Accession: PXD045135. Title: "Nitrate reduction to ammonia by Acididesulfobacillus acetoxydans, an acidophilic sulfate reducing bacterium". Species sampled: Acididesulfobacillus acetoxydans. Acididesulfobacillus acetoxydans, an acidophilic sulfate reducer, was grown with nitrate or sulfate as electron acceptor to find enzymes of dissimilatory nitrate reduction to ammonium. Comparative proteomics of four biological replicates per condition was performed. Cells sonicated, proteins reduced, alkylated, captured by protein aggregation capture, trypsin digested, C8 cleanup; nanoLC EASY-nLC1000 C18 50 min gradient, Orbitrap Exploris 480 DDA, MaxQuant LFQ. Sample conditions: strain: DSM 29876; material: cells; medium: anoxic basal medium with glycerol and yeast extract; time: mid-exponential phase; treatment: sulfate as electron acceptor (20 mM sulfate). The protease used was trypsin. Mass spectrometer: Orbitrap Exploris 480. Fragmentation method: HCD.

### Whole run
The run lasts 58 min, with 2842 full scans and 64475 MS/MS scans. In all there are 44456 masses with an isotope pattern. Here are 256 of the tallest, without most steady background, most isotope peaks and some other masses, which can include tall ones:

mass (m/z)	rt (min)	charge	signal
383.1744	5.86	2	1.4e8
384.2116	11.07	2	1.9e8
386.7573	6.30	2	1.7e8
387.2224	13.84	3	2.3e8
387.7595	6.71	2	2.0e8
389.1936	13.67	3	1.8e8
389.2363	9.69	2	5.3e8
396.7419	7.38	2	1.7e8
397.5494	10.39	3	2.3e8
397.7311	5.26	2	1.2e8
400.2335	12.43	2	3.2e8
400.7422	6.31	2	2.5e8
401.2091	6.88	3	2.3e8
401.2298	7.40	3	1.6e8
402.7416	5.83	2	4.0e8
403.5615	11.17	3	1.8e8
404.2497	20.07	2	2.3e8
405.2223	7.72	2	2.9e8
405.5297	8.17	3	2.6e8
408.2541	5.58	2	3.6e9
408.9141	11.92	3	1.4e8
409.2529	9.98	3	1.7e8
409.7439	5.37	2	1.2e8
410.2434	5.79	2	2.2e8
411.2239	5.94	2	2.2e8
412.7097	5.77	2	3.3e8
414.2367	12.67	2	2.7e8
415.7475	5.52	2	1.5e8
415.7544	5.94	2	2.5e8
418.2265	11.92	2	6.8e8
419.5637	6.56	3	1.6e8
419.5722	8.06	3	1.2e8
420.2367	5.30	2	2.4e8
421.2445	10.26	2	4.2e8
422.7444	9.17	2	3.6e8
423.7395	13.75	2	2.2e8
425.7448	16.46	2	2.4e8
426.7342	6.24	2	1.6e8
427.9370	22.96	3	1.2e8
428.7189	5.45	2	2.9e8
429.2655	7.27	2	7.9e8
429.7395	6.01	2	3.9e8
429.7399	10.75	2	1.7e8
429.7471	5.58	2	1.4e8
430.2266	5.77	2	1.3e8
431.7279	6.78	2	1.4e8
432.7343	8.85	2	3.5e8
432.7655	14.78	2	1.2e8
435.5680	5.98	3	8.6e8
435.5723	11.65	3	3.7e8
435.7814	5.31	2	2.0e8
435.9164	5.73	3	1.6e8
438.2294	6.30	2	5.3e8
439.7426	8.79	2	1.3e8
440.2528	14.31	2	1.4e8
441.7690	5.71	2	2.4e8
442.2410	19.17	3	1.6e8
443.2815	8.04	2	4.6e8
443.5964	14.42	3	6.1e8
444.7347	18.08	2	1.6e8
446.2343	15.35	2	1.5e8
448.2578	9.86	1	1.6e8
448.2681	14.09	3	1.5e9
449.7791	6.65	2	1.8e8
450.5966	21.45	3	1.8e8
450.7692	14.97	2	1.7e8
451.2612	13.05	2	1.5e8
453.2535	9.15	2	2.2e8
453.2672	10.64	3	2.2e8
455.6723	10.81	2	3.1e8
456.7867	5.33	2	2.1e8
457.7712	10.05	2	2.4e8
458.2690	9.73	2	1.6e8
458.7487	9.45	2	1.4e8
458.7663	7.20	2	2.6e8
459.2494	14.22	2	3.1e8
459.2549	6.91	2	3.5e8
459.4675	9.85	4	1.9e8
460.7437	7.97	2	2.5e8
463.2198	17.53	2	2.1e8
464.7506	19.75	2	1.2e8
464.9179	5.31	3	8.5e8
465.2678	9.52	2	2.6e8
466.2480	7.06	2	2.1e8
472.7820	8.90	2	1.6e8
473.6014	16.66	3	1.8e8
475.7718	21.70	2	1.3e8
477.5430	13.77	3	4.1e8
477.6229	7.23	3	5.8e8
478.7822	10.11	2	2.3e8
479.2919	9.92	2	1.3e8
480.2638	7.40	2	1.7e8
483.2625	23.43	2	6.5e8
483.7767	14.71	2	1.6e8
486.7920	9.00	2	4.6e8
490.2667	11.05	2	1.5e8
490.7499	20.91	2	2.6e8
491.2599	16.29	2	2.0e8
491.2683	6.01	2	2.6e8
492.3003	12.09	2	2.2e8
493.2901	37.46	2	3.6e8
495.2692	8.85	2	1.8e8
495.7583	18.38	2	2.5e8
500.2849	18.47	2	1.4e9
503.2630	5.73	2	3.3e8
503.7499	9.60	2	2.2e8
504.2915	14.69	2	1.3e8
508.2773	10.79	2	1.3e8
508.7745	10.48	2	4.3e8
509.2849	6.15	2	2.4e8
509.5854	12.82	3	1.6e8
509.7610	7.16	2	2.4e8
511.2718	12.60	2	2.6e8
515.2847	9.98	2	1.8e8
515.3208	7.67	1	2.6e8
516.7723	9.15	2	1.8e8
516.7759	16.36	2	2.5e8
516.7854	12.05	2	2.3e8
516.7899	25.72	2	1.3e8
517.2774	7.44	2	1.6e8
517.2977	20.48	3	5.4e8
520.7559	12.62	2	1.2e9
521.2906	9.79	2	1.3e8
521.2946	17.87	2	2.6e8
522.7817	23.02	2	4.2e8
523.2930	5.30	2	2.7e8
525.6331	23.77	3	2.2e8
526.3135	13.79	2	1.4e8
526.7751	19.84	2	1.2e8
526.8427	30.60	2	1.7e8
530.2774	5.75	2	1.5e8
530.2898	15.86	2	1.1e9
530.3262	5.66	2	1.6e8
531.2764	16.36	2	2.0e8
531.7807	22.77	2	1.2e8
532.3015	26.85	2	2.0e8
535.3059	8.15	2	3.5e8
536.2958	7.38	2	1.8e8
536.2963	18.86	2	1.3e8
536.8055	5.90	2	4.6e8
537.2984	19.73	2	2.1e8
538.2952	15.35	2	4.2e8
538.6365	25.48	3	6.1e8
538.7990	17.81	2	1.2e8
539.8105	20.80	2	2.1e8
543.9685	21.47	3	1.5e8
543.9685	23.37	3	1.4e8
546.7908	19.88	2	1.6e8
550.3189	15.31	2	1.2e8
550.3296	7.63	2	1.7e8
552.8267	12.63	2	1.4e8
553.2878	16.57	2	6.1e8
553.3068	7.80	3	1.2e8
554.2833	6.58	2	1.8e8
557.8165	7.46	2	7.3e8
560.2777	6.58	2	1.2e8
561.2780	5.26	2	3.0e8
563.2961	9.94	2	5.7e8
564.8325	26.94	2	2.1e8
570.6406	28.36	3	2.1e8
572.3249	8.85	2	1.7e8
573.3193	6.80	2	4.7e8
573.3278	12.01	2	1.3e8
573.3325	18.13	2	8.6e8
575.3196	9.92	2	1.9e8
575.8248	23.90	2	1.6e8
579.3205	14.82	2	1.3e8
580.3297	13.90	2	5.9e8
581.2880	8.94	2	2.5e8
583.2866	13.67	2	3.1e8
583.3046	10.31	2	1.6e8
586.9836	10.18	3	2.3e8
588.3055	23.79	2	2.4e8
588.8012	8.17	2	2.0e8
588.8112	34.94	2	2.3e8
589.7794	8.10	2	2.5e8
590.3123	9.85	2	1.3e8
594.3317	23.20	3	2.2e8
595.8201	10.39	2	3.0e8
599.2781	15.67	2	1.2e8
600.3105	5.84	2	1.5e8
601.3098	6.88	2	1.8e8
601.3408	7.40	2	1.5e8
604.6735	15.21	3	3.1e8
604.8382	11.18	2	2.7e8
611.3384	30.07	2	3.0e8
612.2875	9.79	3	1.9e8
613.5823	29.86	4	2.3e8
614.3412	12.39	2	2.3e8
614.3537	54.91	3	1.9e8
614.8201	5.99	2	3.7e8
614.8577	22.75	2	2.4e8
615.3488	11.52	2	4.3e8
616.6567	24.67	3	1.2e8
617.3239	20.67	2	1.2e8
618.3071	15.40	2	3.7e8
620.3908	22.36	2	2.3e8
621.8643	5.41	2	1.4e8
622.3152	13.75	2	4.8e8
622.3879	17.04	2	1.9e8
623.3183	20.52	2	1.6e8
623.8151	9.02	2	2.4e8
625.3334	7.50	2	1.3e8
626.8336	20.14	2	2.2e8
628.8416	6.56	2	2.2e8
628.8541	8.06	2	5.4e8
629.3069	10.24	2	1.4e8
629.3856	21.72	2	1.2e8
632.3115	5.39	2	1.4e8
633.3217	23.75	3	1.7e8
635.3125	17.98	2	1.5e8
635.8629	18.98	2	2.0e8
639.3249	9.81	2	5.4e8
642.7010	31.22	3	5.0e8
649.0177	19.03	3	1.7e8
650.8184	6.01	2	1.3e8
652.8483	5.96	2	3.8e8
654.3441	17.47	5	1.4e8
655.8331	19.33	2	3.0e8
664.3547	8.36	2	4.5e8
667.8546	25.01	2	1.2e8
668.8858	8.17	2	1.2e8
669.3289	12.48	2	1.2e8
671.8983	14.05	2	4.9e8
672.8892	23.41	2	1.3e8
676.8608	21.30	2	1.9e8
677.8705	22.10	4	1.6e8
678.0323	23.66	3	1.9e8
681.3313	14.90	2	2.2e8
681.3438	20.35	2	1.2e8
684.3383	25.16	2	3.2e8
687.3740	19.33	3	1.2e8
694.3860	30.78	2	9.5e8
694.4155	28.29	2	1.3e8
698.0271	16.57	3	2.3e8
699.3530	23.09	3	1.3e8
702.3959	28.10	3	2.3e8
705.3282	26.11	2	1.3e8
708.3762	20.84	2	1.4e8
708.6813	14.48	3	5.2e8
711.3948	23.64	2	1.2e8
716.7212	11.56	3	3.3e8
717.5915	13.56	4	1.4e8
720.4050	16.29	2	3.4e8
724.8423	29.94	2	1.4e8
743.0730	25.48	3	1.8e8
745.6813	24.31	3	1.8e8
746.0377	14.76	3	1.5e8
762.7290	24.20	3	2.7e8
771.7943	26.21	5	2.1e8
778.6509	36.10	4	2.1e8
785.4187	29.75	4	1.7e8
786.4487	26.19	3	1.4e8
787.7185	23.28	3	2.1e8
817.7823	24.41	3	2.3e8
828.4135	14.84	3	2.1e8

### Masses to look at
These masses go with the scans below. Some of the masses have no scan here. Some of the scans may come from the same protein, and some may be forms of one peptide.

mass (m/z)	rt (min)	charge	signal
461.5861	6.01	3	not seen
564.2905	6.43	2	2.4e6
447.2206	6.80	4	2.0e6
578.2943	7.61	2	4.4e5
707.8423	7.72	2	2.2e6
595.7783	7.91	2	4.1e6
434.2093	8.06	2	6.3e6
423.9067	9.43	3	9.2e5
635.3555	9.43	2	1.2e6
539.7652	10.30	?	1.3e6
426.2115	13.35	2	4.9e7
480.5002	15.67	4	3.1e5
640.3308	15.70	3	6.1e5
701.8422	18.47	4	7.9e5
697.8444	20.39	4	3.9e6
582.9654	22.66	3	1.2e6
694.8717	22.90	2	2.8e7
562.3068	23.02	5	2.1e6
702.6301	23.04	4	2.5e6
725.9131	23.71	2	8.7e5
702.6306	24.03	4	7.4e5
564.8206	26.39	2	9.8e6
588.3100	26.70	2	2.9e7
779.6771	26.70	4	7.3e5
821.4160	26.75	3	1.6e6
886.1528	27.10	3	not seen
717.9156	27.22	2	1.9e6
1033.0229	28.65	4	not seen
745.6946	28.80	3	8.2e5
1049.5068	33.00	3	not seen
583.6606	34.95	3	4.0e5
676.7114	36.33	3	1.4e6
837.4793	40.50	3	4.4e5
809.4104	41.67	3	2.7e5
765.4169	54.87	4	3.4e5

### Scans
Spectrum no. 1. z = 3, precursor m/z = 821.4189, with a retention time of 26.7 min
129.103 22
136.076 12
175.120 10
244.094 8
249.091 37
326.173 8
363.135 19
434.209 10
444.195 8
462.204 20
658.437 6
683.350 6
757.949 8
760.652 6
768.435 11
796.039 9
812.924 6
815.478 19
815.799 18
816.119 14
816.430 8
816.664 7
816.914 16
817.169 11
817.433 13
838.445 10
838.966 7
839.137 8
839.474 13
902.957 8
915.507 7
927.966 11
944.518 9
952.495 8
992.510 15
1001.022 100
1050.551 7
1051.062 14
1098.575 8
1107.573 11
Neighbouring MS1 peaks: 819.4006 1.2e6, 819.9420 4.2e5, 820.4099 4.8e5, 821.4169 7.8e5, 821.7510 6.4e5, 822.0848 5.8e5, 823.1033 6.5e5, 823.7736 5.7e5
Annotation: 129.103 is y1-H2O; 249.091 is b2; 326.173 is internal PVE; 363.135 is b3; 434.209 is a4; 444.195 is b4-H2O; 462.204 is b4; 658.437 is y5; 838.445 is y14^2; 902.957 is y15^2; 944.518 is y8; 952.495 is y16^2; 992.510 is y17-NH3^2; 1001.022 is y17^2; 1050.551 is y18^2; 1098.575 is y19-H2O^2; 1107.573 is y19^2
Ranking:
#1 M(+15.99)TNVPVEMEMNLLGNDRQKVK, probability 0.90

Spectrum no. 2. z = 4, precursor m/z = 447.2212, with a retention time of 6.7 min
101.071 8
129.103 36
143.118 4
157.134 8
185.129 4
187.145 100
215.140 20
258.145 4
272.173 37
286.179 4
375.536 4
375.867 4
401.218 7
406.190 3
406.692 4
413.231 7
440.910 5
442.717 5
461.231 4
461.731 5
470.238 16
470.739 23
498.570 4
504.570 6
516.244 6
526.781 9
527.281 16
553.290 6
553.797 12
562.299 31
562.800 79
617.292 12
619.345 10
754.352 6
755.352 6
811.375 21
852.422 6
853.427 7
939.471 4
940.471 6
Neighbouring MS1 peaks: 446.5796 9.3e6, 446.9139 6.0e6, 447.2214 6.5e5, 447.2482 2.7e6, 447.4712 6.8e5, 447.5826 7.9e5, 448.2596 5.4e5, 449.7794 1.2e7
Annotation: 101.071 is imm. Q; 129.103 is y1-H2O; 258.145 is y2-NH3; 442.717 is precursor-H2O^4; 461.731 is y7^2; 504.570 is b12^3; 811.375 is b13-H2O^2
Ranking:
#1 EGSRDRYFQEKDQK, probability 0.60

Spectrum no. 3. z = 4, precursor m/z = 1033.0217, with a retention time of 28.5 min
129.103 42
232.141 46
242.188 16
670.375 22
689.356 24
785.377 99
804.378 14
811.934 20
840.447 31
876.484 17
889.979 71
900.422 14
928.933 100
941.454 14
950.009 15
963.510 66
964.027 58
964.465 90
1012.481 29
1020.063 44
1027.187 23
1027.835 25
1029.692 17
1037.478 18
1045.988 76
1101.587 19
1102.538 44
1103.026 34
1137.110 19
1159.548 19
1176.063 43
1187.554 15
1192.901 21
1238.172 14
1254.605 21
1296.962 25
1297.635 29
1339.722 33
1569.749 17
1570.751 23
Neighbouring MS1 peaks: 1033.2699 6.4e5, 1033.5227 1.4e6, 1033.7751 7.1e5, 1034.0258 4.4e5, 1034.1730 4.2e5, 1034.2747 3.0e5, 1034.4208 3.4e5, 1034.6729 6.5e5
Annotation: 232.141 is y2; 242.188 is b2; 670.375 is b12^2; 689.356 is y7; 785.377 is y15^2; 804.378 is y8; 811.934 is b15^2; 840.447 is b16^2; 889.979 is b17^2; 900.422 is y17^2; 928.933 is y18^2; 941.454 is y9; 963.510 is b18^2; 964.465 is y19^2; 1012.481 is y10; 1020.063 is b19^2; 1037.478 is y20-NH3^2; 1045.988 is y20^2; 1101.587 is b20^2; 1102.538 is y21^2; 1137.110 is b21^2; 1159.548 is y11; 1176.063 is y22^2; 1339.722 is b12; 1569.749 is y15; 1570.751 is y15+i
Ranking:
#1 IKNVVSGERQDLPADGVFIYAGTEPNAQFAHDGLTADGR, probability 0.90

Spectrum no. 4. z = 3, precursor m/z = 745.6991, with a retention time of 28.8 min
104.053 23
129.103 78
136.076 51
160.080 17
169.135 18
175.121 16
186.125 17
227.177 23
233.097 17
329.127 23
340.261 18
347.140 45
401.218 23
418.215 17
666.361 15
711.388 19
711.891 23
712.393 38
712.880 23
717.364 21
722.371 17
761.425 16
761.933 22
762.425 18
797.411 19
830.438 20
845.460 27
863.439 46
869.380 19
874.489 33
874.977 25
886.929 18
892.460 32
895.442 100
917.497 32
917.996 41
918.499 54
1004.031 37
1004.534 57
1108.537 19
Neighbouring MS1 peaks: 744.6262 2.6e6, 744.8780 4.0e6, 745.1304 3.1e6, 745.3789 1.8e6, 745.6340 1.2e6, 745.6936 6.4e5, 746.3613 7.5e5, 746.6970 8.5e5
Annotation: 104.053 is imm. M; 129.103 is y1-H2O; 233.097 is b2; 329.127 is b3-H2O; 347.140 is b3; 717.364 is y6; 830.438 is y7; 863.439 is y15-CH4SO^2; 886.929 is y15-NH3^2; 895.442 is y15^2
Ranking:
#1 MTNVPVEMEM(+15.99)NLLGNDRQK, probability 0.55
#2 MTNVPVEM(+15.99)EMNLLGNDRQK, probability 0.35

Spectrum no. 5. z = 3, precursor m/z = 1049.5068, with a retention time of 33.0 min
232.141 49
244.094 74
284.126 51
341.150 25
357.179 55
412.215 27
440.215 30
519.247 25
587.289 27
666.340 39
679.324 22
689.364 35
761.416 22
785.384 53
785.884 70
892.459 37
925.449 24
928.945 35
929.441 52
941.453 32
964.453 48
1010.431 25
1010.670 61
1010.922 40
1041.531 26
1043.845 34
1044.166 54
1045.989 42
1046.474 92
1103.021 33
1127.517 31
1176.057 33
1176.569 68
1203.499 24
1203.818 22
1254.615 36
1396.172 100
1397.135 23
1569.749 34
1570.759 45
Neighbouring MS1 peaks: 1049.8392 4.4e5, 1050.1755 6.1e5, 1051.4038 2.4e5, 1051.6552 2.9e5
Against scan 3, this peptide measures about 982.56 Da lighter. The peaks in common include scan 3's y7, y9, y15, y15^2, y18^2, y19^2, y20^2 and y22^2.
Annotation: 232.141 is y2; 244.094 is b2; 284.126 is internal PAD; 341.150 is internal EPN; 357.179 is b3; 440.215 is internal PADGV; 519.247 is y5; 587.289 is internal PADGVF; 689.364 is y7; 785.384 is y15^2; 785.884 is y15^2+i; 925.449 is b9-H2O; 928.945 is y18^2; 929.441 is y18^2+i; 941.453 is y9; 964.453 is y19^2; 1043.845 is precursor-NH3^3; 1045.989 is y20^2; 1176.057 is y22^2; 1569.749 is y15; 1570.759 is y15+i
Ranking:
#1 QDLPADGVFIYAGTEPNAQFAHDGLTADGR, probability 0.90

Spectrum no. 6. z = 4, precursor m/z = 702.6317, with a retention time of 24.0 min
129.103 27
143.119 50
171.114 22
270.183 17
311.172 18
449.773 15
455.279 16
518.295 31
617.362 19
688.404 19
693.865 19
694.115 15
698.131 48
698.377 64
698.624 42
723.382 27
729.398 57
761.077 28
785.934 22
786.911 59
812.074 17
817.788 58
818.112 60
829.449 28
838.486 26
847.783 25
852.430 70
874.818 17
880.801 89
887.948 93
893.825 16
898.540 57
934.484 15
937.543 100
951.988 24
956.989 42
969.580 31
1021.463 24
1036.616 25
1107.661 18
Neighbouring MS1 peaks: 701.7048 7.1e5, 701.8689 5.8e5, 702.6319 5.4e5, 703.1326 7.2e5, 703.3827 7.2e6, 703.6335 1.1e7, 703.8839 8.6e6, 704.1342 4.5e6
Annotation: 698.131 is precursor-H2O^4; 698.377 is precursor-NH3^4; 698.624 is precursor-NH3^4+i; 723.382 is y18^3; 729.398 is y12^2; 761.077 is y19^3; 785.934 is y13^2; 829.449 is y14^2; 951.988 is y16^2
Ranking:
#1 EGGIGIIHKNMSIDEQALEVDRVKR, probability 0.90
Probable second peptide in the scan: GIVVREPSVVAMDMDNKAPLAVGDKAK/4 at m/z 703.38, with 171.114 is b2; 270.183 is b3; 518.295 is y5; 617.362 is y6; 688.404 is y7; 838.486 is b8; 898.540 is y9; 969.580 is y10; 1036.616 is b10; 1107.661 is b11

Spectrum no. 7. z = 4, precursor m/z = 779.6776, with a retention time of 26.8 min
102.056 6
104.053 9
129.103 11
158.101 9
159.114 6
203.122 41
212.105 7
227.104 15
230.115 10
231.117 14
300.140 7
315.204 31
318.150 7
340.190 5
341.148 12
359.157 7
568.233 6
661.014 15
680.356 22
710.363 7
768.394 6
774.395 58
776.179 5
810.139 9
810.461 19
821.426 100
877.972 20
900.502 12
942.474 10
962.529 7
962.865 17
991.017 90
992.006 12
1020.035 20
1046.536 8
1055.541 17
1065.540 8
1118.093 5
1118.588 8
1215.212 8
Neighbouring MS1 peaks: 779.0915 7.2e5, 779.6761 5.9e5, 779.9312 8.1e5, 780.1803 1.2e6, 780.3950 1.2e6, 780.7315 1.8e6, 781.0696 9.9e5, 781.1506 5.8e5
Annotation: 104.053 is imm. M; 129.103 is y1-H2O; 203.122 is a2; 231.117 is b2; 300.140 is b3-H2O; 315.204 is y3; 318.150 is b3; 900.502 is y27^3; 962.529 is y29^3; 962.865 is y29^3+i
Ranking:
#1 MVSVGVDPAGPTKDVTYGSVTLKGSQIIPAK, probability 0.60

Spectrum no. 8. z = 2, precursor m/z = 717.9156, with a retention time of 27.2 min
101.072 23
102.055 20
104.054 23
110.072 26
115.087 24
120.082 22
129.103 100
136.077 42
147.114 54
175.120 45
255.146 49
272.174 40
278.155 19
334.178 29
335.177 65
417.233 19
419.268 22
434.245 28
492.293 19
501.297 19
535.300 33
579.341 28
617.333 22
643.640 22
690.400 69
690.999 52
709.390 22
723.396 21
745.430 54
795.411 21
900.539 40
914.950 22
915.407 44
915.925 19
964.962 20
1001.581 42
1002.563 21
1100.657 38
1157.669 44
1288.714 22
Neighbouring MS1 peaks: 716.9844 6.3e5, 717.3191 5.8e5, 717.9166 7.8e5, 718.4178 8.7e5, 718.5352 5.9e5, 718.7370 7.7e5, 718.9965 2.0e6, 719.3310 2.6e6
Annotation: 104.054 is imm. M; 129.103 is y1-H2O; 136.077 is imm. Y; 147.114 is y1; 278.155 is y2; 335.177 is y3; 434.245 is y4; 492.293 is b9-H2O^2; 501.297 is b9^2; 535.300 is y5; 579.341 is b11^2; 690.400 is b6; 709.390 is precursor-NH3^2; 745.430 is y7; 900.539 is b8; 1001.581 is b9; 1002.563 is y10; 1100.657 is b10; 1157.669 is b11; 1288.714 is b12
Ranking:
#1 YRISGIPITVGMK, probability 0.99

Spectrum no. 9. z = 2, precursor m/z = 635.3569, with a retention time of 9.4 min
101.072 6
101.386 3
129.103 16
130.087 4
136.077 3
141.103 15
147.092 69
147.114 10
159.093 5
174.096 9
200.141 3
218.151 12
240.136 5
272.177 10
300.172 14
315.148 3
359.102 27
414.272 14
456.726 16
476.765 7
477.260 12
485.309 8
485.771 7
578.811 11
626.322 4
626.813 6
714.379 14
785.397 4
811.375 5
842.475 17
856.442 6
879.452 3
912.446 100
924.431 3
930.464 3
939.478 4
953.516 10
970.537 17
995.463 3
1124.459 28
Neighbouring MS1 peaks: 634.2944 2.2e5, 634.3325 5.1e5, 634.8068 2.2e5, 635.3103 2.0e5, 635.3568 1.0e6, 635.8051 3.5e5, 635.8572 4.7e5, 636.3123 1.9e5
Annotation: 101.072 is imm. Q; 129.103 is y1-H2O; 130.087 is y1-NH3; 147.114 is y1; 159.093 is imm. W; 200.141 is y2-H2O; 218.151 is y2; 272.177 is a2; 300.172 is b2; 414.272 is y4; 476.765 is y9-H2O^2; 477.260 is y9-NH3^2; 485.309 is y5; 485.771 is y9^2; 578.811 is y10^2; 714.379 is y7; 785.397 is b6; 842.475 is y8; 856.442 is b7; 953.516 is y9-NH3; 970.537 is y9
Ranking:
#1 LWQKNDAPVAK, probability 0.99

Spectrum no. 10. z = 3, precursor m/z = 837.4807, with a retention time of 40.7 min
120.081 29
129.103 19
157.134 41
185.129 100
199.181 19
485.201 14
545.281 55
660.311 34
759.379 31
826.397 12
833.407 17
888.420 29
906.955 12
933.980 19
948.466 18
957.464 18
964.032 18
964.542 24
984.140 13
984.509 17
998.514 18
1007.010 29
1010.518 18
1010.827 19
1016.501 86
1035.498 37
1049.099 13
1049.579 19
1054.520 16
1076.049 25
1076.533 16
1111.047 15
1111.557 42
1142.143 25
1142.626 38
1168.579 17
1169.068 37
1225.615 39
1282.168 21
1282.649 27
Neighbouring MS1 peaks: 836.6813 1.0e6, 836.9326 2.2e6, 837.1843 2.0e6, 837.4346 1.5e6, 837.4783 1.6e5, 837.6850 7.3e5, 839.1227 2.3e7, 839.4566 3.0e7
Annotation: 120.081 is imm. F; 199.181 is a2; 964.032 is y17^2; 1049.099 is y19^2; 1142.143 is y21^2
Ranking:
#1 IIGEGLTFDDVLLVPARSEVLPR with an M+1 precursor, probability 0.45

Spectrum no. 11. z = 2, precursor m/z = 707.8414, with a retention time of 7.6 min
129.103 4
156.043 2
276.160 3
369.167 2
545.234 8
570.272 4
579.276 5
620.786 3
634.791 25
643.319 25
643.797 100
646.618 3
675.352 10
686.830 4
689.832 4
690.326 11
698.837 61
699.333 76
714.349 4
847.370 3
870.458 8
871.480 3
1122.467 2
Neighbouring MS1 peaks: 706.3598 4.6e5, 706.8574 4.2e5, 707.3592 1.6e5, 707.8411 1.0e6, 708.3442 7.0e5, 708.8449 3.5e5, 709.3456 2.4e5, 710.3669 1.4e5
Annotation: 129.103 is y1-H2O; 276.160 is y2; 545.234 is b5; 570.272 is b9^2; 634.791 is b10^2; 643.319 is y10^2; 698.837 is precursor-H2O^2; 699.333 is precursor-NH3^2; 714.349 is y5; 847.370 is b7-NH3; 870.458 is y6
Ranking:
#1 EGSRDRYFQEK, probability 0.99

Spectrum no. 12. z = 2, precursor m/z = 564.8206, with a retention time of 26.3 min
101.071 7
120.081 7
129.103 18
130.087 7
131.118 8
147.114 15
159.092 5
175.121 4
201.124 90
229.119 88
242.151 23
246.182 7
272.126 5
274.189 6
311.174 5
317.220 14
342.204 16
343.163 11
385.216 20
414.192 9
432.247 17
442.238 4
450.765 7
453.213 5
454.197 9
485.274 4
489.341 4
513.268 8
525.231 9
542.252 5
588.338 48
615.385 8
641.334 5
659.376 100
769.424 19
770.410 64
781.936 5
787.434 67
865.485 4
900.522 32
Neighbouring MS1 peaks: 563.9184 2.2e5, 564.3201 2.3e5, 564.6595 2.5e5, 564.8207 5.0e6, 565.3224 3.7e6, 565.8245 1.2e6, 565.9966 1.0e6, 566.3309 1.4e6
Annotation: 101.071 is imm. Q; 129.103 is y1-H2O; 130.087 is y1-NH3; 147.114 is y1; 201.124 is a2; 229.119 is b2; 242.151 is internal IQ; 246.182 is y2; 272.126 is internal GVD; 317.220 is y3; 342.204 is b3; 343.163 is internal AGVD; 385.216 is y8-H2O^2; 432.247 is y4; 450.765 is y9^2; 588.338 is y6; 659.376 is y7; 769.424 is y8-H2O; 770.410 is y8-NH3; 787.434 is y8; 900.522 is y9
Ranking:
#1 DLIQAGVDAVK, probability 0.99

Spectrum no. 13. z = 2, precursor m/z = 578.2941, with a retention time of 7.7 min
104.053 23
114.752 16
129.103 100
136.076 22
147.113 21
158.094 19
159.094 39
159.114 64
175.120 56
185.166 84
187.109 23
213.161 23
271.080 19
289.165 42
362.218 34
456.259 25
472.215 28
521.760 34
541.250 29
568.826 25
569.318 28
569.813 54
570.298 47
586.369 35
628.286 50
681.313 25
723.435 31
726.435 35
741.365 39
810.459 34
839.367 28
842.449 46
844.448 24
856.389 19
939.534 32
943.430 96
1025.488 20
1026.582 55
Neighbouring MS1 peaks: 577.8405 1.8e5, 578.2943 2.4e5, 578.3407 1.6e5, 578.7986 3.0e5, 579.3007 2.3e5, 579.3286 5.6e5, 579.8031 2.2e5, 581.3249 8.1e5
Annotation: 158.094 is y1-NH3; 175.120 is y1; 185.166 is a2; 213.161 is b2; 289.165 is y2; 472.215 is y8^2; 521.760 is y9^2; 541.250 is y4; 628.286 is y5; 741.365 is y6; 839.367 is y7-NH3; 856.389 is y7; 943.430 is y8; 1025.488 is y9-NH3
Ranking:
#1 LVSDLSHDNR, probability 0.99

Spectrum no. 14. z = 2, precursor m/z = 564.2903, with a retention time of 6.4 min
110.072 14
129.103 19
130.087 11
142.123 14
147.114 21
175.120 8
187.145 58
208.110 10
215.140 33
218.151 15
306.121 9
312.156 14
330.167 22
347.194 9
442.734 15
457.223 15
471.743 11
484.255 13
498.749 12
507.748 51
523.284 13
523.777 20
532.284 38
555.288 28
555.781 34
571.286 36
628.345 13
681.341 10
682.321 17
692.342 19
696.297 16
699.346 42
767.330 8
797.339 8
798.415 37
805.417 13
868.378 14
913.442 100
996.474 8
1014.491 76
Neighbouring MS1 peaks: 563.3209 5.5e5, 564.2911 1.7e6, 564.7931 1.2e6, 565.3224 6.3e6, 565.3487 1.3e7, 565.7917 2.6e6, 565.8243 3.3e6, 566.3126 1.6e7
Annotation: 110.072 is imm. H; 129.103 is y1-H2O; 130.087 is y1-NH3; 147.114 is y1; 187.145 is a2; 215.140 is b2; 218.151 is y2; 312.156 is b3-H2O; 330.167 is b3; 347.194 is y3; 457.223 is y8^2; 484.255 is y4; 507.748 is y9^2; 555.288 is precursor-H2O^2; 555.781 is precursor-NH3^2; 571.286 is y5; 681.341 is y6-H2O; 682.321 is y6-NH3; 699.346 is y6; 798.415 is y7; 913.442 is y8; 996.474 is y9-H2O; 1014.491 is y9
Ranking:
#1 ITDVQSHEAK, probability 0.99

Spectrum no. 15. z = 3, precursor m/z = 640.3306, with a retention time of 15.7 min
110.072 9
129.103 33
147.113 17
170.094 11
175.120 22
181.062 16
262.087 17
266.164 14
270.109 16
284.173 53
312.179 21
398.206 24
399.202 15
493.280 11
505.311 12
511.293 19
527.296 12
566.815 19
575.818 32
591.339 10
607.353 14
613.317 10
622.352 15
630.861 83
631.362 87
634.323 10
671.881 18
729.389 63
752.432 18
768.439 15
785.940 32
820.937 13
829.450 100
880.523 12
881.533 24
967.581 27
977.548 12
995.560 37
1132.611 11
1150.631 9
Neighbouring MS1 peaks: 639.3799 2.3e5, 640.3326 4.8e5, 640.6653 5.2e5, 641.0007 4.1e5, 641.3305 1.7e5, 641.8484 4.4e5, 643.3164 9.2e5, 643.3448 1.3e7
Against scan 6, this peptide measures about 888.53 Da lighter. Shared peaks include scan 6's y12^2, y13^2 and y14^2.
Annotation: 175.120 is y1; 262.087 is b2; 398.206 is b4-CH4SO; 607.353 is y10^2; 634.323 is precursor-H2O^3; 671.881 is y11^2; 729.389 is y12^2; 785.940 is y13^2; 820.937 is y14-NH3^2; 829.450 is y14^2
Ranking:
#1 NM(+15.99)SIDEQALEVDRVKR, probability 0.90

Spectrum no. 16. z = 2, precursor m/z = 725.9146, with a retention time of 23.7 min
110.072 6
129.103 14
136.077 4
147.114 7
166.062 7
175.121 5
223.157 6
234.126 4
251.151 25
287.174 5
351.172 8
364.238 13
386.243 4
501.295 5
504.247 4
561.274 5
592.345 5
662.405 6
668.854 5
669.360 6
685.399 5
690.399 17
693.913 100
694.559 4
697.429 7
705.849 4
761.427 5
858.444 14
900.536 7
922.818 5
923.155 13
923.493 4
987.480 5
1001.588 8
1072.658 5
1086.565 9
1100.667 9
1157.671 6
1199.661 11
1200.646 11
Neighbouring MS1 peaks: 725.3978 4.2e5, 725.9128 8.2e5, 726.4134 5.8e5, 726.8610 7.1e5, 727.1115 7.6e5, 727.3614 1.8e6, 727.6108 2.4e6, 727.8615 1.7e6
Against scan 8, this peptide measures about 16.00 Da heavier. Shared peaks include scan 8's b6, b8, b9, b9^2, b11 and y1. Moved by the same mass: scan 8's y3 to 351.172, y7 to 761.427.
Annotation: 129.103 is y1-H2O; 136.077 is imm. Y; 147.114 is y1; 287.174 is y3-CH4SO; 351.172 is y3; 386.243 is y4-CH4SO; 501.295 is b9^2; 662.405 is a6; 690.399 is b6; 693.913 is precursor-CH4SO^2; 697.429 is y7-CH4SO; 761.427 is y7; 900.536 is b8; 1001.588 is b9; 1157.671 is b11
Ranking:
#1 YRISGIPITVGM(+15.99)K, probability 0.99
Probable second peptide in the scan: LHLVEPSLGPEMK/2 at m/z 725.40, with 251.151 is b2; 364.238 is b3; 561.274 is y5; 592.345 is b5; 858.444 is y8

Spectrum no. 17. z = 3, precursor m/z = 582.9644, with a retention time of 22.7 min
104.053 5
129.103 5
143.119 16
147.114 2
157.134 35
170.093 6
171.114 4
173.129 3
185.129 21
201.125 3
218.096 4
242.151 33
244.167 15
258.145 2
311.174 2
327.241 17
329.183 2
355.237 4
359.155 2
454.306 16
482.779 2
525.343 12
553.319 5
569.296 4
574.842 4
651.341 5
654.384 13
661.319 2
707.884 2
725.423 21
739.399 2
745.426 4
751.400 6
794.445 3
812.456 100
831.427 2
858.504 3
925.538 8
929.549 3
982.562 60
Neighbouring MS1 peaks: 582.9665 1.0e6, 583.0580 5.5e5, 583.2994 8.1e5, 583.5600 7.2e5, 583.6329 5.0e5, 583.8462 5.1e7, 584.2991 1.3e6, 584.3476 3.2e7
Annotation: 104.053 is imm. M; 129.103 is y1-H2O; 147.114 is y1; 218.096 is a2; 651.341 is y11^2; 707.884 is y12^2; 745.426 is y6; 751.400 is y13^2; 858.504 is y7; 929.549 is y8
Ranking:
#1 NMSIDEQALEVDRVK, probability 0.90
Probable second peptide in the scan: ALGISAEAPLPK/2 at m/z 583.85, with 185.129 is b2; 242.151 is b3; 244.167 is y2; 355.237 is b4; 454.306 is y4; 525.343 is y5; 654.384 is y6; 725.423 is y7; 812.456 is y8; 925.538 is y9; 982.562 is y10

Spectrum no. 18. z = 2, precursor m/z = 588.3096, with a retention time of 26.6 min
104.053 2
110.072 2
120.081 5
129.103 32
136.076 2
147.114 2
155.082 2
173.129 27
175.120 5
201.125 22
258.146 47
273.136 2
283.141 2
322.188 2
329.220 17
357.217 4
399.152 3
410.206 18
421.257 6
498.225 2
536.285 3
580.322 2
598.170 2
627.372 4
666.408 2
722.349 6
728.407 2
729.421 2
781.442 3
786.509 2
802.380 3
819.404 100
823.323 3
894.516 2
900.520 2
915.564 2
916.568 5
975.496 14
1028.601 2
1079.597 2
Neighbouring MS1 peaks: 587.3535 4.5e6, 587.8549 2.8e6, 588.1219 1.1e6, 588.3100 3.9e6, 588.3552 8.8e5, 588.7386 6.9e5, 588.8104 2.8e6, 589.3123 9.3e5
Annotation: 120.081 is imm. F; 155.082 is internal PG; 173.129 is a2; 175.120 is y1; 201.125 is b2; 258.146 is b3; 322.188 is y2; 329.220 is a4; 357.217 is b4; 399.152 is internal PGED; 410.206 is y7^2; 421.257 is y3; 498.225 is internal PGEDV; 536.285 is y4; 722.349 is y6; 802.380 is y7-NH3; 819.404 is y7; 975.496 is y9
Ranking:
#1 SLGVPGEDVFR, probability 0.99

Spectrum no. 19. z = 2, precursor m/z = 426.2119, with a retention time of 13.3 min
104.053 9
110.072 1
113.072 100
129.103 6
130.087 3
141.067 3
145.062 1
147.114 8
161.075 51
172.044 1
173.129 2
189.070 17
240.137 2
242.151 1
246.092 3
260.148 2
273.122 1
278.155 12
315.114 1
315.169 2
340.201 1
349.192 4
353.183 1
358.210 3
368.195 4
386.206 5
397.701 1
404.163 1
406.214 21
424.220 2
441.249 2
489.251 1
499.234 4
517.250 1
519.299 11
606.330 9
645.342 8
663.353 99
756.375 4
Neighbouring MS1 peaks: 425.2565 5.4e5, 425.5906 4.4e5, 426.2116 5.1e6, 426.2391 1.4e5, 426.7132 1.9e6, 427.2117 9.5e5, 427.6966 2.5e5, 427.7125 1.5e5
Annotation: 104.053 is imm. M; 129.103 is y1-H2O; 130.087 is y1-NH3; 145.062 is internal GS; 147.114 is y1; 161.075 is a2; 189.070 is b2; 242.151 is internal IGA; 246.092 is b3; 278.155 is y2; 315.114 is b4-H2O; 315.169 is internal GSIG; 349.192 is y3; 397.701 is y8^2; 406.214 is y4; 519.299 is y5; 606.330 is y6; 645.342 is y7-H2O; 663.353 is y7
Ranking:
#1 GMGSIGAMK, probability 0.99

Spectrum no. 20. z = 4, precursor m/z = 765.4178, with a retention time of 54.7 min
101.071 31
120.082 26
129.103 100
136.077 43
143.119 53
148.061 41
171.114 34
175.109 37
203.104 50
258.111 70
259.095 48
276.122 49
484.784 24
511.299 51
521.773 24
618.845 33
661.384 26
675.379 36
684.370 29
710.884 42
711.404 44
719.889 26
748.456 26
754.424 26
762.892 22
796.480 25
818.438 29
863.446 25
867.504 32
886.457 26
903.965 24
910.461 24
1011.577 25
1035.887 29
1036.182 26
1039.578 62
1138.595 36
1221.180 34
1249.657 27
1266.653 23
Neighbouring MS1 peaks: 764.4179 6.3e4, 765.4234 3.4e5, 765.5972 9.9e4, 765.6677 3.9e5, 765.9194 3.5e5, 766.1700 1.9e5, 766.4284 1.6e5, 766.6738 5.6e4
Annotation: 101.071 is imm. Q; 136.077 is imm. Y; 143.119 is internal VA-CO; 148.061 is y1; 171.114 is internal VA; 175.109 is a2; 203.104 is b2; 258.111 is y2-H2O; 259.095 is y2-NH3; 276.122 is y2; 484.784 is b9^2; 511.299 is b10-H2O^2; 675.379 is b14-H2O^2; 684.370 is b14^2; 710.884 is b15-H2O^2; 719.889 is b15^2; 796.480 is b7; 867.504 is b8; 910.461 is y7; 1039.578 is b10; 1266.653 is y10
Ranking:
#1 TTPLRQVATAVGDGALAAVQVEKYLTEQE, probability 0.90

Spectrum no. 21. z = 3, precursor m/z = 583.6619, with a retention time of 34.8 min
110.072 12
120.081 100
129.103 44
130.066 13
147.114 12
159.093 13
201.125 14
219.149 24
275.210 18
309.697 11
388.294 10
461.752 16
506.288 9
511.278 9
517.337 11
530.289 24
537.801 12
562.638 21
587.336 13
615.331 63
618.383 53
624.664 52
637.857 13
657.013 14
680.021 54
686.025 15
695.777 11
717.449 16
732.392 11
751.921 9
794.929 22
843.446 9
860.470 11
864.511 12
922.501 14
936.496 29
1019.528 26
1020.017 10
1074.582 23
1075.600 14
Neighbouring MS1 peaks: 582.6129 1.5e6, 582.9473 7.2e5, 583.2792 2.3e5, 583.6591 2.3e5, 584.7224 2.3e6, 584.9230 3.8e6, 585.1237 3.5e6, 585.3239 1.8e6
Annotation: 120.081 is imm. F; 129.103 is y1-H2O; 147.114 is y1; 219.149 is a2; 537.801 is y9^2; 587.336 is y10^2; 637.857 is y11^2; 732.392 is y6; 751.921 is y13^2; 843.446 is y7-NH3; 860.470 is y7; 1074.582 is y9
Ranking:
#1 VFDLTVTLQNVTDRK, probability 0.99

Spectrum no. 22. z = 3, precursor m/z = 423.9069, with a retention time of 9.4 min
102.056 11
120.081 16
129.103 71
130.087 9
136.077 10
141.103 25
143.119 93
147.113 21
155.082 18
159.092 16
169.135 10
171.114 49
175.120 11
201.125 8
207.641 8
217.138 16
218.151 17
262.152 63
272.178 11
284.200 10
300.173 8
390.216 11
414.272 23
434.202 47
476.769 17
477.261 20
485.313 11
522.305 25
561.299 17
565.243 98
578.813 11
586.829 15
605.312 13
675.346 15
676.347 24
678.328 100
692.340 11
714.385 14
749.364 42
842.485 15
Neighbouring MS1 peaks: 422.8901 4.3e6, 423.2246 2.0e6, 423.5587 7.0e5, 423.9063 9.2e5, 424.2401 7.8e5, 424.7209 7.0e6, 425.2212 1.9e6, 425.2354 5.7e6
Same neutral mass as scan 9, in a different charge state and at about the same time. Shared peaks include that scan's b2, y1, y2, y4, y5, y7, y8 and y10^2.
Annotation: 129.103 is y1-H2O; 130.087 is y1-NH3; 147.113 is y1; 159.092 is imm. W; 201.125 is y2-NH3; 207.641 is y4^2; 218.151 is y2; 272.178 is a2; 300.173 is b2; 414.272 is y4; 476.769 is y9-H2O^2; 477.261 is y9-NH3^2; 485.313 is y5; 578.813 is y10^2; 714.385 is y7; 842.485 is y8
Ranking:
#1 LWQKNDAPVAK, probability 0.99
Probable second peptide in the scan: AVIMGDSR/2 at m/z 424.72, with 171.114 is b2; 175.120 is y1; 262.152 is y2; 284.200 is b3; 434.202 is y4; 565.243 is y5; 678.328 is y6

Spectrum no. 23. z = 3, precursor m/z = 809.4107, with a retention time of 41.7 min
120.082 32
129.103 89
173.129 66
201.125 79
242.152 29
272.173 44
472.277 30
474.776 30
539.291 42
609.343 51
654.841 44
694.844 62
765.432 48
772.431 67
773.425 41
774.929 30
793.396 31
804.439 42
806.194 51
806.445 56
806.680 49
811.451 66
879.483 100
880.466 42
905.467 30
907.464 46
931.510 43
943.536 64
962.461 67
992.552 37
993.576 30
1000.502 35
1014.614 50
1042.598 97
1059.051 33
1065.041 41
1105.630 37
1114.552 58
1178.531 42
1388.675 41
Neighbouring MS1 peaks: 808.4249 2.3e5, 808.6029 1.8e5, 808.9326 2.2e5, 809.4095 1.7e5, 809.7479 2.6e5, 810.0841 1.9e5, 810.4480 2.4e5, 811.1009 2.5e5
Annotation: none
Ranking: not identified

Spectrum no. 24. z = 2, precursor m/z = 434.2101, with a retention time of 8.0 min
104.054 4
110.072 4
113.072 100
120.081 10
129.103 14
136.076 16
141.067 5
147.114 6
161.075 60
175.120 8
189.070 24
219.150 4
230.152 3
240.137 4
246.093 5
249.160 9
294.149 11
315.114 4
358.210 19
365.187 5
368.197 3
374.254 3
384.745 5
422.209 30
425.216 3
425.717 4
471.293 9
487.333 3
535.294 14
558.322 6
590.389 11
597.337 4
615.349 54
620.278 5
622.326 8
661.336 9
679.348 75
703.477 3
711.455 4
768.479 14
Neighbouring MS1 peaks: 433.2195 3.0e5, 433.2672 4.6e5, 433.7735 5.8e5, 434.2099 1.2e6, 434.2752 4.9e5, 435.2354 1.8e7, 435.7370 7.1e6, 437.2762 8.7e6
Against scan 19, the neutral mass is about 16.00 Da heavier. The peaks in common include scan 19's b2, b3 and y1. Shifted by that mass: that scan's y2 to 294.149, y3 to 365.187, y4 to 422.209, y5 to 535.294, y6 to 622.326.
Annotation: 104.054 is imm. M; 129.103 is y1-H2O; 147.114 is y1; 161.075 is a2; 189.070 is b2; 230.152 is y2-CH4SO; 246.093 is b3; 294.149 is y2; 315.114 is b4-H2O; 358.210 is y4-CH4SO; 365.187 is y3; 422.209 is y4; 471.293 is y5-CH4SO; 535.294 is y5; 615.349 is y7-CH4SO; 622.326 is y6; 661.336 is y7-H2O; 679.348 is y7
Ranking:
#1 GMGSIGAM(+15.99)K, probability 0.99

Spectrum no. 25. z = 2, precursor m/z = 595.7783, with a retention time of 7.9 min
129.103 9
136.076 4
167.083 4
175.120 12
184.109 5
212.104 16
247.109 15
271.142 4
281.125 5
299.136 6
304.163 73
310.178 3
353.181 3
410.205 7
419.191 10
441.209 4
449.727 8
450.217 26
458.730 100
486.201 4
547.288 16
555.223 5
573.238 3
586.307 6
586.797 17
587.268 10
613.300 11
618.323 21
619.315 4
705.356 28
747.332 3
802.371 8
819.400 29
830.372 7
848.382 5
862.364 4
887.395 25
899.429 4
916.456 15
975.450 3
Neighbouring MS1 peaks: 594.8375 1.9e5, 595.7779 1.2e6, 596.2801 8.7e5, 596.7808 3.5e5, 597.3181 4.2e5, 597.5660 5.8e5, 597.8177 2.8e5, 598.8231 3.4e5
Annotation: 136.076 is imm. Y; 175.120 is y1; 184.109 is internal PN-CO; 212.104 is internal PN; 247.109 is a2; 281.125 is internal PNS-H2O; 299.136 is internal PNS; 304.163 is y2; 353.181 is y6^2; 410.205 is y7^2; 419.191 is y3; 449.727 is y8-H2O^2; 450.217 is y8-NH3^2; 458.730 is y8^2; 486.201 is b4; 547.288 is y4; 555.223 is b5-H2O; 573.238 is b5; 587.268 is precursor-NH3^2; 613.300 is internal PNSAKD; 618.323 is y5; 705.356 is y6; 802.371 is y7-NH3; 819.400 is y7; 887.395 is b8; 899.429 is y8-NH3; 916.456 is y8
Ranking:
#1 (-17.03)-QYPNSAKDER, probability 0.99

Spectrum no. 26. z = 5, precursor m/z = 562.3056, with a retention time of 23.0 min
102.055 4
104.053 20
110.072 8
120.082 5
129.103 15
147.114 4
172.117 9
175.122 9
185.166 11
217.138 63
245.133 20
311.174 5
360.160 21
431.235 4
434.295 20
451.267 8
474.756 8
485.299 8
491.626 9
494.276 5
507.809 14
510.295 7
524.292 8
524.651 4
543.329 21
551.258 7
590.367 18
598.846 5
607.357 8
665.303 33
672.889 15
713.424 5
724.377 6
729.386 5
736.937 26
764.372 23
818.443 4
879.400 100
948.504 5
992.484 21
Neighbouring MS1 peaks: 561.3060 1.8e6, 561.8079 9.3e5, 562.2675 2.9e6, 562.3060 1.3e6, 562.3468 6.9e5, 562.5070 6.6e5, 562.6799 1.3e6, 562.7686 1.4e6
Against scan 15, this peptide measures about 888.52 Da heavier. The peaks in common include that scan's y1, y10^2 and y12^2.
Annotation: 102.055 is a1; 104.053 is imm. M; 110.072 is imm. H; 175.122 is y1; 451.267 is y7^2; 507.809 is y8^2; 524.292 is y13^3; 543.329 is y9^2; 598.846 is y10-NH3^2; 607.357 is y10^2; 724.377 is b14-H2O^2; 729.386 is y12^2
Ranking:
#1 EGGIGIIHKNMSIDEQALEVDRVKR, probability 0.90
Probable second peptide in the scan: MLDVNNFDR/2 at m/z 562.27, with 245.133 is b2; 360.160 is b3; 551.258 is y4; 665.303 is y5; 764.372 is y6; 879.400 is y7; 992.484 is y8

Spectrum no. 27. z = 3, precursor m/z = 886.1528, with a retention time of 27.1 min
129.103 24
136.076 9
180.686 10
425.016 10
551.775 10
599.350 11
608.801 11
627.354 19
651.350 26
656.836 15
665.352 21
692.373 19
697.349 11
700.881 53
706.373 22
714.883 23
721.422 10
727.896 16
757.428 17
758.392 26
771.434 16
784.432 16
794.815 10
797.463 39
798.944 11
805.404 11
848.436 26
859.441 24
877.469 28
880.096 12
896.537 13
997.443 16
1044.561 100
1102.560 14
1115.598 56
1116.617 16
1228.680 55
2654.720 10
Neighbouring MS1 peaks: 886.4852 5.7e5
Annotation: 129.103 is y1-H2O; 551.775 is b9^2; 599.350 is a5; 608.801 is b10^2; 627.354 is b5; 656.836 is b11-NH3^2; 665.352 is b11^2; 706.373 is b12-NH3^2; 714.883 is b12^2; 758.392 is b6; 771.434 is b13^2; 848.436 is y8; 859.441 is b7; 1044.561 is y10; 1102.560 is b9; 1115.598 is y11; 1228.680 is y12
Ranking:
#1 RIEEVMTKDNLVIAPVGTTLEEAK, probability 0.90

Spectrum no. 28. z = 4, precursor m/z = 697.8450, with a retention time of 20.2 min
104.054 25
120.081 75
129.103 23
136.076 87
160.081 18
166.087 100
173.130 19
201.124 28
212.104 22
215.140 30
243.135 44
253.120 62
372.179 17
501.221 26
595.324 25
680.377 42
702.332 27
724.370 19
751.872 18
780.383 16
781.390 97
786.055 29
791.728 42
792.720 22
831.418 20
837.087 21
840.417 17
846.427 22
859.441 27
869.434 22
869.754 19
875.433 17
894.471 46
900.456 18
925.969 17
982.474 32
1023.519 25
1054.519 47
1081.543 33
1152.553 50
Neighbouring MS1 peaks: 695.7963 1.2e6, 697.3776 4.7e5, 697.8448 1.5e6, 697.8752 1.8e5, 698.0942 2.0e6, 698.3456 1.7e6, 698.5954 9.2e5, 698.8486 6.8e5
Annotation: 104.054 is imm. M; 120.081 is imm. F; 136.076 is imm. Y; 166.087 is y1; 253.120 is y2; 702.332 is b13^2; 751.872 is b14^2; 791.728 is b22^3; 900.456 is b17-H2O^2; 1054.519 is b10; 1081.543 is b20^2
Ranking:
#1 MTAAGLRESHPHDVTITKESPNYSF, probability 0.90
Probable second peptide in the scan: IEEELGESAVYR/2 at m/z 697.84, with 243.135 is b2; 372.179 is b3; 501.221 is b4; 595.324 is y5; 724.370 is y6; 781.390 is y7; 894.471 is y8; 1023.519 is y9; 1152.553 is y10

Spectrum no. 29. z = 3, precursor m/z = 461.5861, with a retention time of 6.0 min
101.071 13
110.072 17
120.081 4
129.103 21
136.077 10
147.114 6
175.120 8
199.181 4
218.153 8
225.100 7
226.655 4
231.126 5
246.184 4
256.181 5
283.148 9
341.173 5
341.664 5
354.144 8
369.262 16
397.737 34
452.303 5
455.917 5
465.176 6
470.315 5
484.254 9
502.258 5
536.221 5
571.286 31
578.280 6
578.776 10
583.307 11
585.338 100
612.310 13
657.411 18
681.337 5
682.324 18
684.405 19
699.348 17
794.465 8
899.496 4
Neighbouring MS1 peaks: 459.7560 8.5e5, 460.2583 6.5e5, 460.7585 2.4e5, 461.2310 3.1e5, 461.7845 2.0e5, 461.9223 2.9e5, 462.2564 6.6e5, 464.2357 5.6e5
Compared with scan 14, the neutral mass is about 255.17 Da heavier. Recurring here: that scan's y1, y2, y4, y5 and y6. Moved by the same mass: that scan's b2 to 470.315 (b4 here), b3 to 585.338 (b5 here).
Annotation: 101.071 is imm. Q; 110.072 is imm. H; 120.081 is b2-NH3^2; 129.103 is y1-H2O; 147.114 is y1; 218.153 is y2; 225.100 is internal SH; 226.655 is b4-H2O^2; 256.181 is b2; 341.173 is y6-H2O^2; 341.664 is y6-NH3^2; 354.144 is internal SHE; 369.262 is b3; 397.737 is b7-H2O^2; 452.303 is b4-H2O; 455.917 is precursor-NH3^3; 470.315 is b4; 484.254 is y4; 571.286 is y5; 583.307 is b10^2; 585.338 is b5; 681.337 is y6-H2O; 682.324 is y6-NH3; 684.405 is b6; 699.348 is y6; 794.465 is b7-H2O; 899.496 is b8
Ranking:
#1 RVITDVQSHEAK, probability 0.99

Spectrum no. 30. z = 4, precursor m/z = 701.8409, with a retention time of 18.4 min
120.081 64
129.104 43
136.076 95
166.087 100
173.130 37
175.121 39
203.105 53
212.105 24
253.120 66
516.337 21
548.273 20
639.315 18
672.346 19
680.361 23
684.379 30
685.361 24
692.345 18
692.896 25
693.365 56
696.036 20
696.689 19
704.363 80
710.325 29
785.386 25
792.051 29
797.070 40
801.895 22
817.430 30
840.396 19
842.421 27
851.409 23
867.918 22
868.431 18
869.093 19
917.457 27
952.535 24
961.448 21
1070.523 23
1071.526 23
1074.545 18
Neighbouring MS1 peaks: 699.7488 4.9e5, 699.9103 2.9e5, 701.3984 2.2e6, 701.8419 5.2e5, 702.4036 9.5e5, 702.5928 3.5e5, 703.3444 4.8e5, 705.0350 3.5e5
Against scan 28, this peptide measures about 15.98 Da heavier. Recurring here: scan 28's y1 and y2. Moved by the same mass, divided by the ion's charge: that scan's b10 to 1070.523, b13^2 to 710.325, b22^3 to 797.070.
Annotation: 120.081 is imm. F; 136.076 is imm. Y; 166.087 is y1; 253.120 is y2; 710.325 is b13^2; 797.070 is b22^3; 851.409 is b23^3; 867.918 is y15^2; 917.457 is b17^2; 1070.523 is b10; 1071.526 is b10+i
Ranking:
#1 M(+15.99)TAAGLRESHPHDVTITKESPNYSF, probability 0.90

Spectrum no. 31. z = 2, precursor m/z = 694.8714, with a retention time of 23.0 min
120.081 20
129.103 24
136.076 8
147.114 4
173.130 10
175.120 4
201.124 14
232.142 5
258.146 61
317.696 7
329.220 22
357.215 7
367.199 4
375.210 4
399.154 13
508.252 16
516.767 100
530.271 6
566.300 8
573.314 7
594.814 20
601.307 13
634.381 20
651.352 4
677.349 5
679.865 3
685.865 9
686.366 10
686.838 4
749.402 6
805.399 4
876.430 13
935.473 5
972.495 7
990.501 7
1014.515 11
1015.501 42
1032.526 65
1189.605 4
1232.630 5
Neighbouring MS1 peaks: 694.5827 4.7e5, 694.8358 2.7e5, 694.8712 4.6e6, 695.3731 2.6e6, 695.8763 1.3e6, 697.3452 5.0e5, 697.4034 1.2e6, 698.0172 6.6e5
Compared with scan 18, this peptide measures about 213.12 Da heavier. Shared peaks include scan 18's b2, b3, b4 and y1. Moved by the same mass, divided by the ion's charge: scan 18's y3 to 634.381 (y5 here), y4 to 749.402 (y6 here), y6 to 935.473 (y8 here), y7 to 1032.526 (y9 here), y7^2 to 516.767 (y9^2 here).
Annotation: 120.081 is imm. F; 173.130 is a2; 175.120 is y1; 201.124 is b2; 232.142 is y2; 258.146 is b3; 329.220 is a4; 357.215 is b4; 375.210 is y6^2; 399.154 is internal PGED; 508.252 is y9-NH3^2; 516.767 is y9^2; 566.300 is y10^2; 594.814 is y11^2; 634.381 is y5; 651.352 is y12^2; 685.865 is precursor-H2O^2; 686.366 is precursor-H2O^2+i; 749.402 is y6; 935.473 is y8; 1014.515 is y9-H2O; 1015.501 is y9-NH3; 1032.526 is y9
Ranking:
#1 SLGVPGEDVFRGR, probability 0.99
Probable second peptide in the scan: SRATNAFGENYMETHNDVLEKYGK/4 at m/z 694.33, with 147.114 is y1; 367.199 is y3; 530.271 is b5; 601.307 is b6; 805.399 is b8

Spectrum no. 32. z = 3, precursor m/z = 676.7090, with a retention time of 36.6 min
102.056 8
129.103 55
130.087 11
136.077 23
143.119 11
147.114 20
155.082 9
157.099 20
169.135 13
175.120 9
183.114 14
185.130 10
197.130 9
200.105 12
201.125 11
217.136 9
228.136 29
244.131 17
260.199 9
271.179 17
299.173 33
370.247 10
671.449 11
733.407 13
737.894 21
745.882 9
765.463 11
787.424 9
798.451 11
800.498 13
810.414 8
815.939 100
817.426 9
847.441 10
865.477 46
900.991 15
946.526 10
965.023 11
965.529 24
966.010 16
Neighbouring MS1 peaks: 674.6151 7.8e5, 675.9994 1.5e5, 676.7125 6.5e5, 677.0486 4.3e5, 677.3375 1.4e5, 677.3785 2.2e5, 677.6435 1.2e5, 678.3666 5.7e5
Annotation: 102.056 is imm. E; 129.103 is a2; 130.087 is y1-NH3; 147.114 is y1; 157.099 is b2; 183.114 is internal VT-H2O; 185.130 is internal AL; 200.105 is internal GAA; 201.125 is internal VT; 228.136 is b3; 260.199 is y2; 271.179 is a4; 299.173 is b4; 737.894 is y13^2; 787.424 is y14^2; 800.498 is y7; 815.939 is y15^2; 865.477 is y16^2; 900.991 is y17^2; 965.023 is y19^2; 965.529 is y19^2+i
Ranking:
#1 VGAAVGVTDDTIERAEALLK, probability 0.99

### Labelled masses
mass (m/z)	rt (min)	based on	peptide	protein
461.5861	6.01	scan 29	RVITDVQSHEAK	Thioredoxin reductase (A0A8S0X5R1)
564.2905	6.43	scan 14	ITDVQSHEAK	Thioredoxin reductase (A0A8S0X5R1)
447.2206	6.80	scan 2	EGSRDRYFQEKDQK (uncertain)	guaB, if the peptide is right
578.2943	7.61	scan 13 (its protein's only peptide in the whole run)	LVSDLSHDNR	DNA binding domain, excisionase family (A0A8S0Y0F8) (rests on one peptide)
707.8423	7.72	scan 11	EGSRDRYFQEK	guaB
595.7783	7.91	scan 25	(-17.03)-QYPNSAKDER	guaB
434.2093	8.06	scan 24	GMGSIGAM(+15.99)K	guaB
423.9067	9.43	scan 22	LWQKNDAPVAK	Uncharacterized protein (A0A8S0XC10)
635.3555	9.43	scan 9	LWQKNDAPVAK	Uncharacterized protein (A0A8S0XC10)
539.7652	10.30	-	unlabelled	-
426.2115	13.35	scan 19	GMGSIGAMK	guaB
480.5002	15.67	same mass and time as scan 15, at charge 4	NM(+15.99)SIDEQALEVDRVKR	guaB
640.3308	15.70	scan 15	NM(+15.99)SIDEQALEVDRVKR	guaB
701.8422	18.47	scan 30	M(+15.99)TAAGLRESHPHDVTITKESPNYSF	guaB
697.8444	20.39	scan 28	MTAAGLRESHPHDVTITKESPNYSF	guaB
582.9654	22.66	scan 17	NMSIDEQALEVDRVK	guaB
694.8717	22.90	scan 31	SLGVPGEDVFRGR	Thioredoxin reductase (A0A8S0X5R1)
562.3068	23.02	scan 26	EGGIGIIHKNMSIDEQALEVDRVKR	guaB
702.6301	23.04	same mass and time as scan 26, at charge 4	EGGIGIIHKNMSIDEQALEVDRVKR	guaB
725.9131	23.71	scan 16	YRISGIPITVGM(+15.99)K	guaB
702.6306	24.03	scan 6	EGGIGIIHKNMSIDEQALEVDRVKR	guaB
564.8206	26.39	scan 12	DLIQAGVDAVK	guaB
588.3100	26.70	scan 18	SLGVPGEDVFR	Thioredoxin reductase (A0A8S0X5R1)
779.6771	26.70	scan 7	MVSVGVDPAGPTKDVTYGSVTLKGSQIIPAK (uncertain)	Uncharacterized protein (A0A8S0XC10), if the peptide is right
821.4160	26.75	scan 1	M(+15.99)TNVPVEMEMNLLGNDRQKVK	Uncharacterized protein (A0A8S0XC10)
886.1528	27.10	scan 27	RIEEVMTKDNLVIAPVGTTLEEAK	guaB
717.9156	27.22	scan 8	YRISGIPITVGMK	guaB
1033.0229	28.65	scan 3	IKNVVSGERQDLPADGVFIYAGTEPNAQFAHDGLTADGR	Thioredoxin reductase (A0A8S0X5R1)
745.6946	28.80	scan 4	MTNVPVEMEM(+15.99)NLLGNDRQK (site uncertain)	Uncharacterized protein (A0A8S0XC10)
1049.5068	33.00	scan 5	QDLPADGVFIYAGTEPNAQFAHDGLTADGR	Thioredoxin reductase (A0A8S0X5R1)
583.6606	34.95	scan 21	VFDLTVTLQNVTDRK	Uncharacterized protein (A0A8S0XC10)
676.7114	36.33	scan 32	VGAAVGVTDDTIERAEALLK	guaB
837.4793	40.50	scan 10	IIGEGLTFDDVLLVPARSEVLPR with an M+1 precursor (only a guess)	guaB, if the peptide is right
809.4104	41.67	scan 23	unlabelled	-
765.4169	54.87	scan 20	TTPLRQVATAVGDGALAAVQVEKYLTEQE	Thioredoxin reductase (A0A8S0X5R1)

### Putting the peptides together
- Scans 1, 4, 9, 21 and 22: 4 peptides of Uncharacterized protein (DEACI_2526, A0A8S0XC10). These scans cover residues 31-41 and 80-115 of its 187 residues. Scan 7 may belong here too.
- Scans 3, 5, 14, 18, 20, 29 and 31: 7 peptides of Thioredoxin reductase (DEACI_2540, A0A8S0X5R1). These scans cover residues 91-102, 114-126, 214-252 and 276-304 of its 304 residues.
- Scans 6, 8, 11, 12, 15, 16, 17, 19, 24, 25, 26, 27, 28, 30 and 32: 11 peptides of Inosine-5'-monophosphate dehydrogenase (guaB, A0A8S0VY11). These scans cover residues 65-89, 117-129, 148-171, 205-214, 219-238, 285-295, 386-405 and 459-483 of its 483 residues. Scans 2 and 10 may belong here too.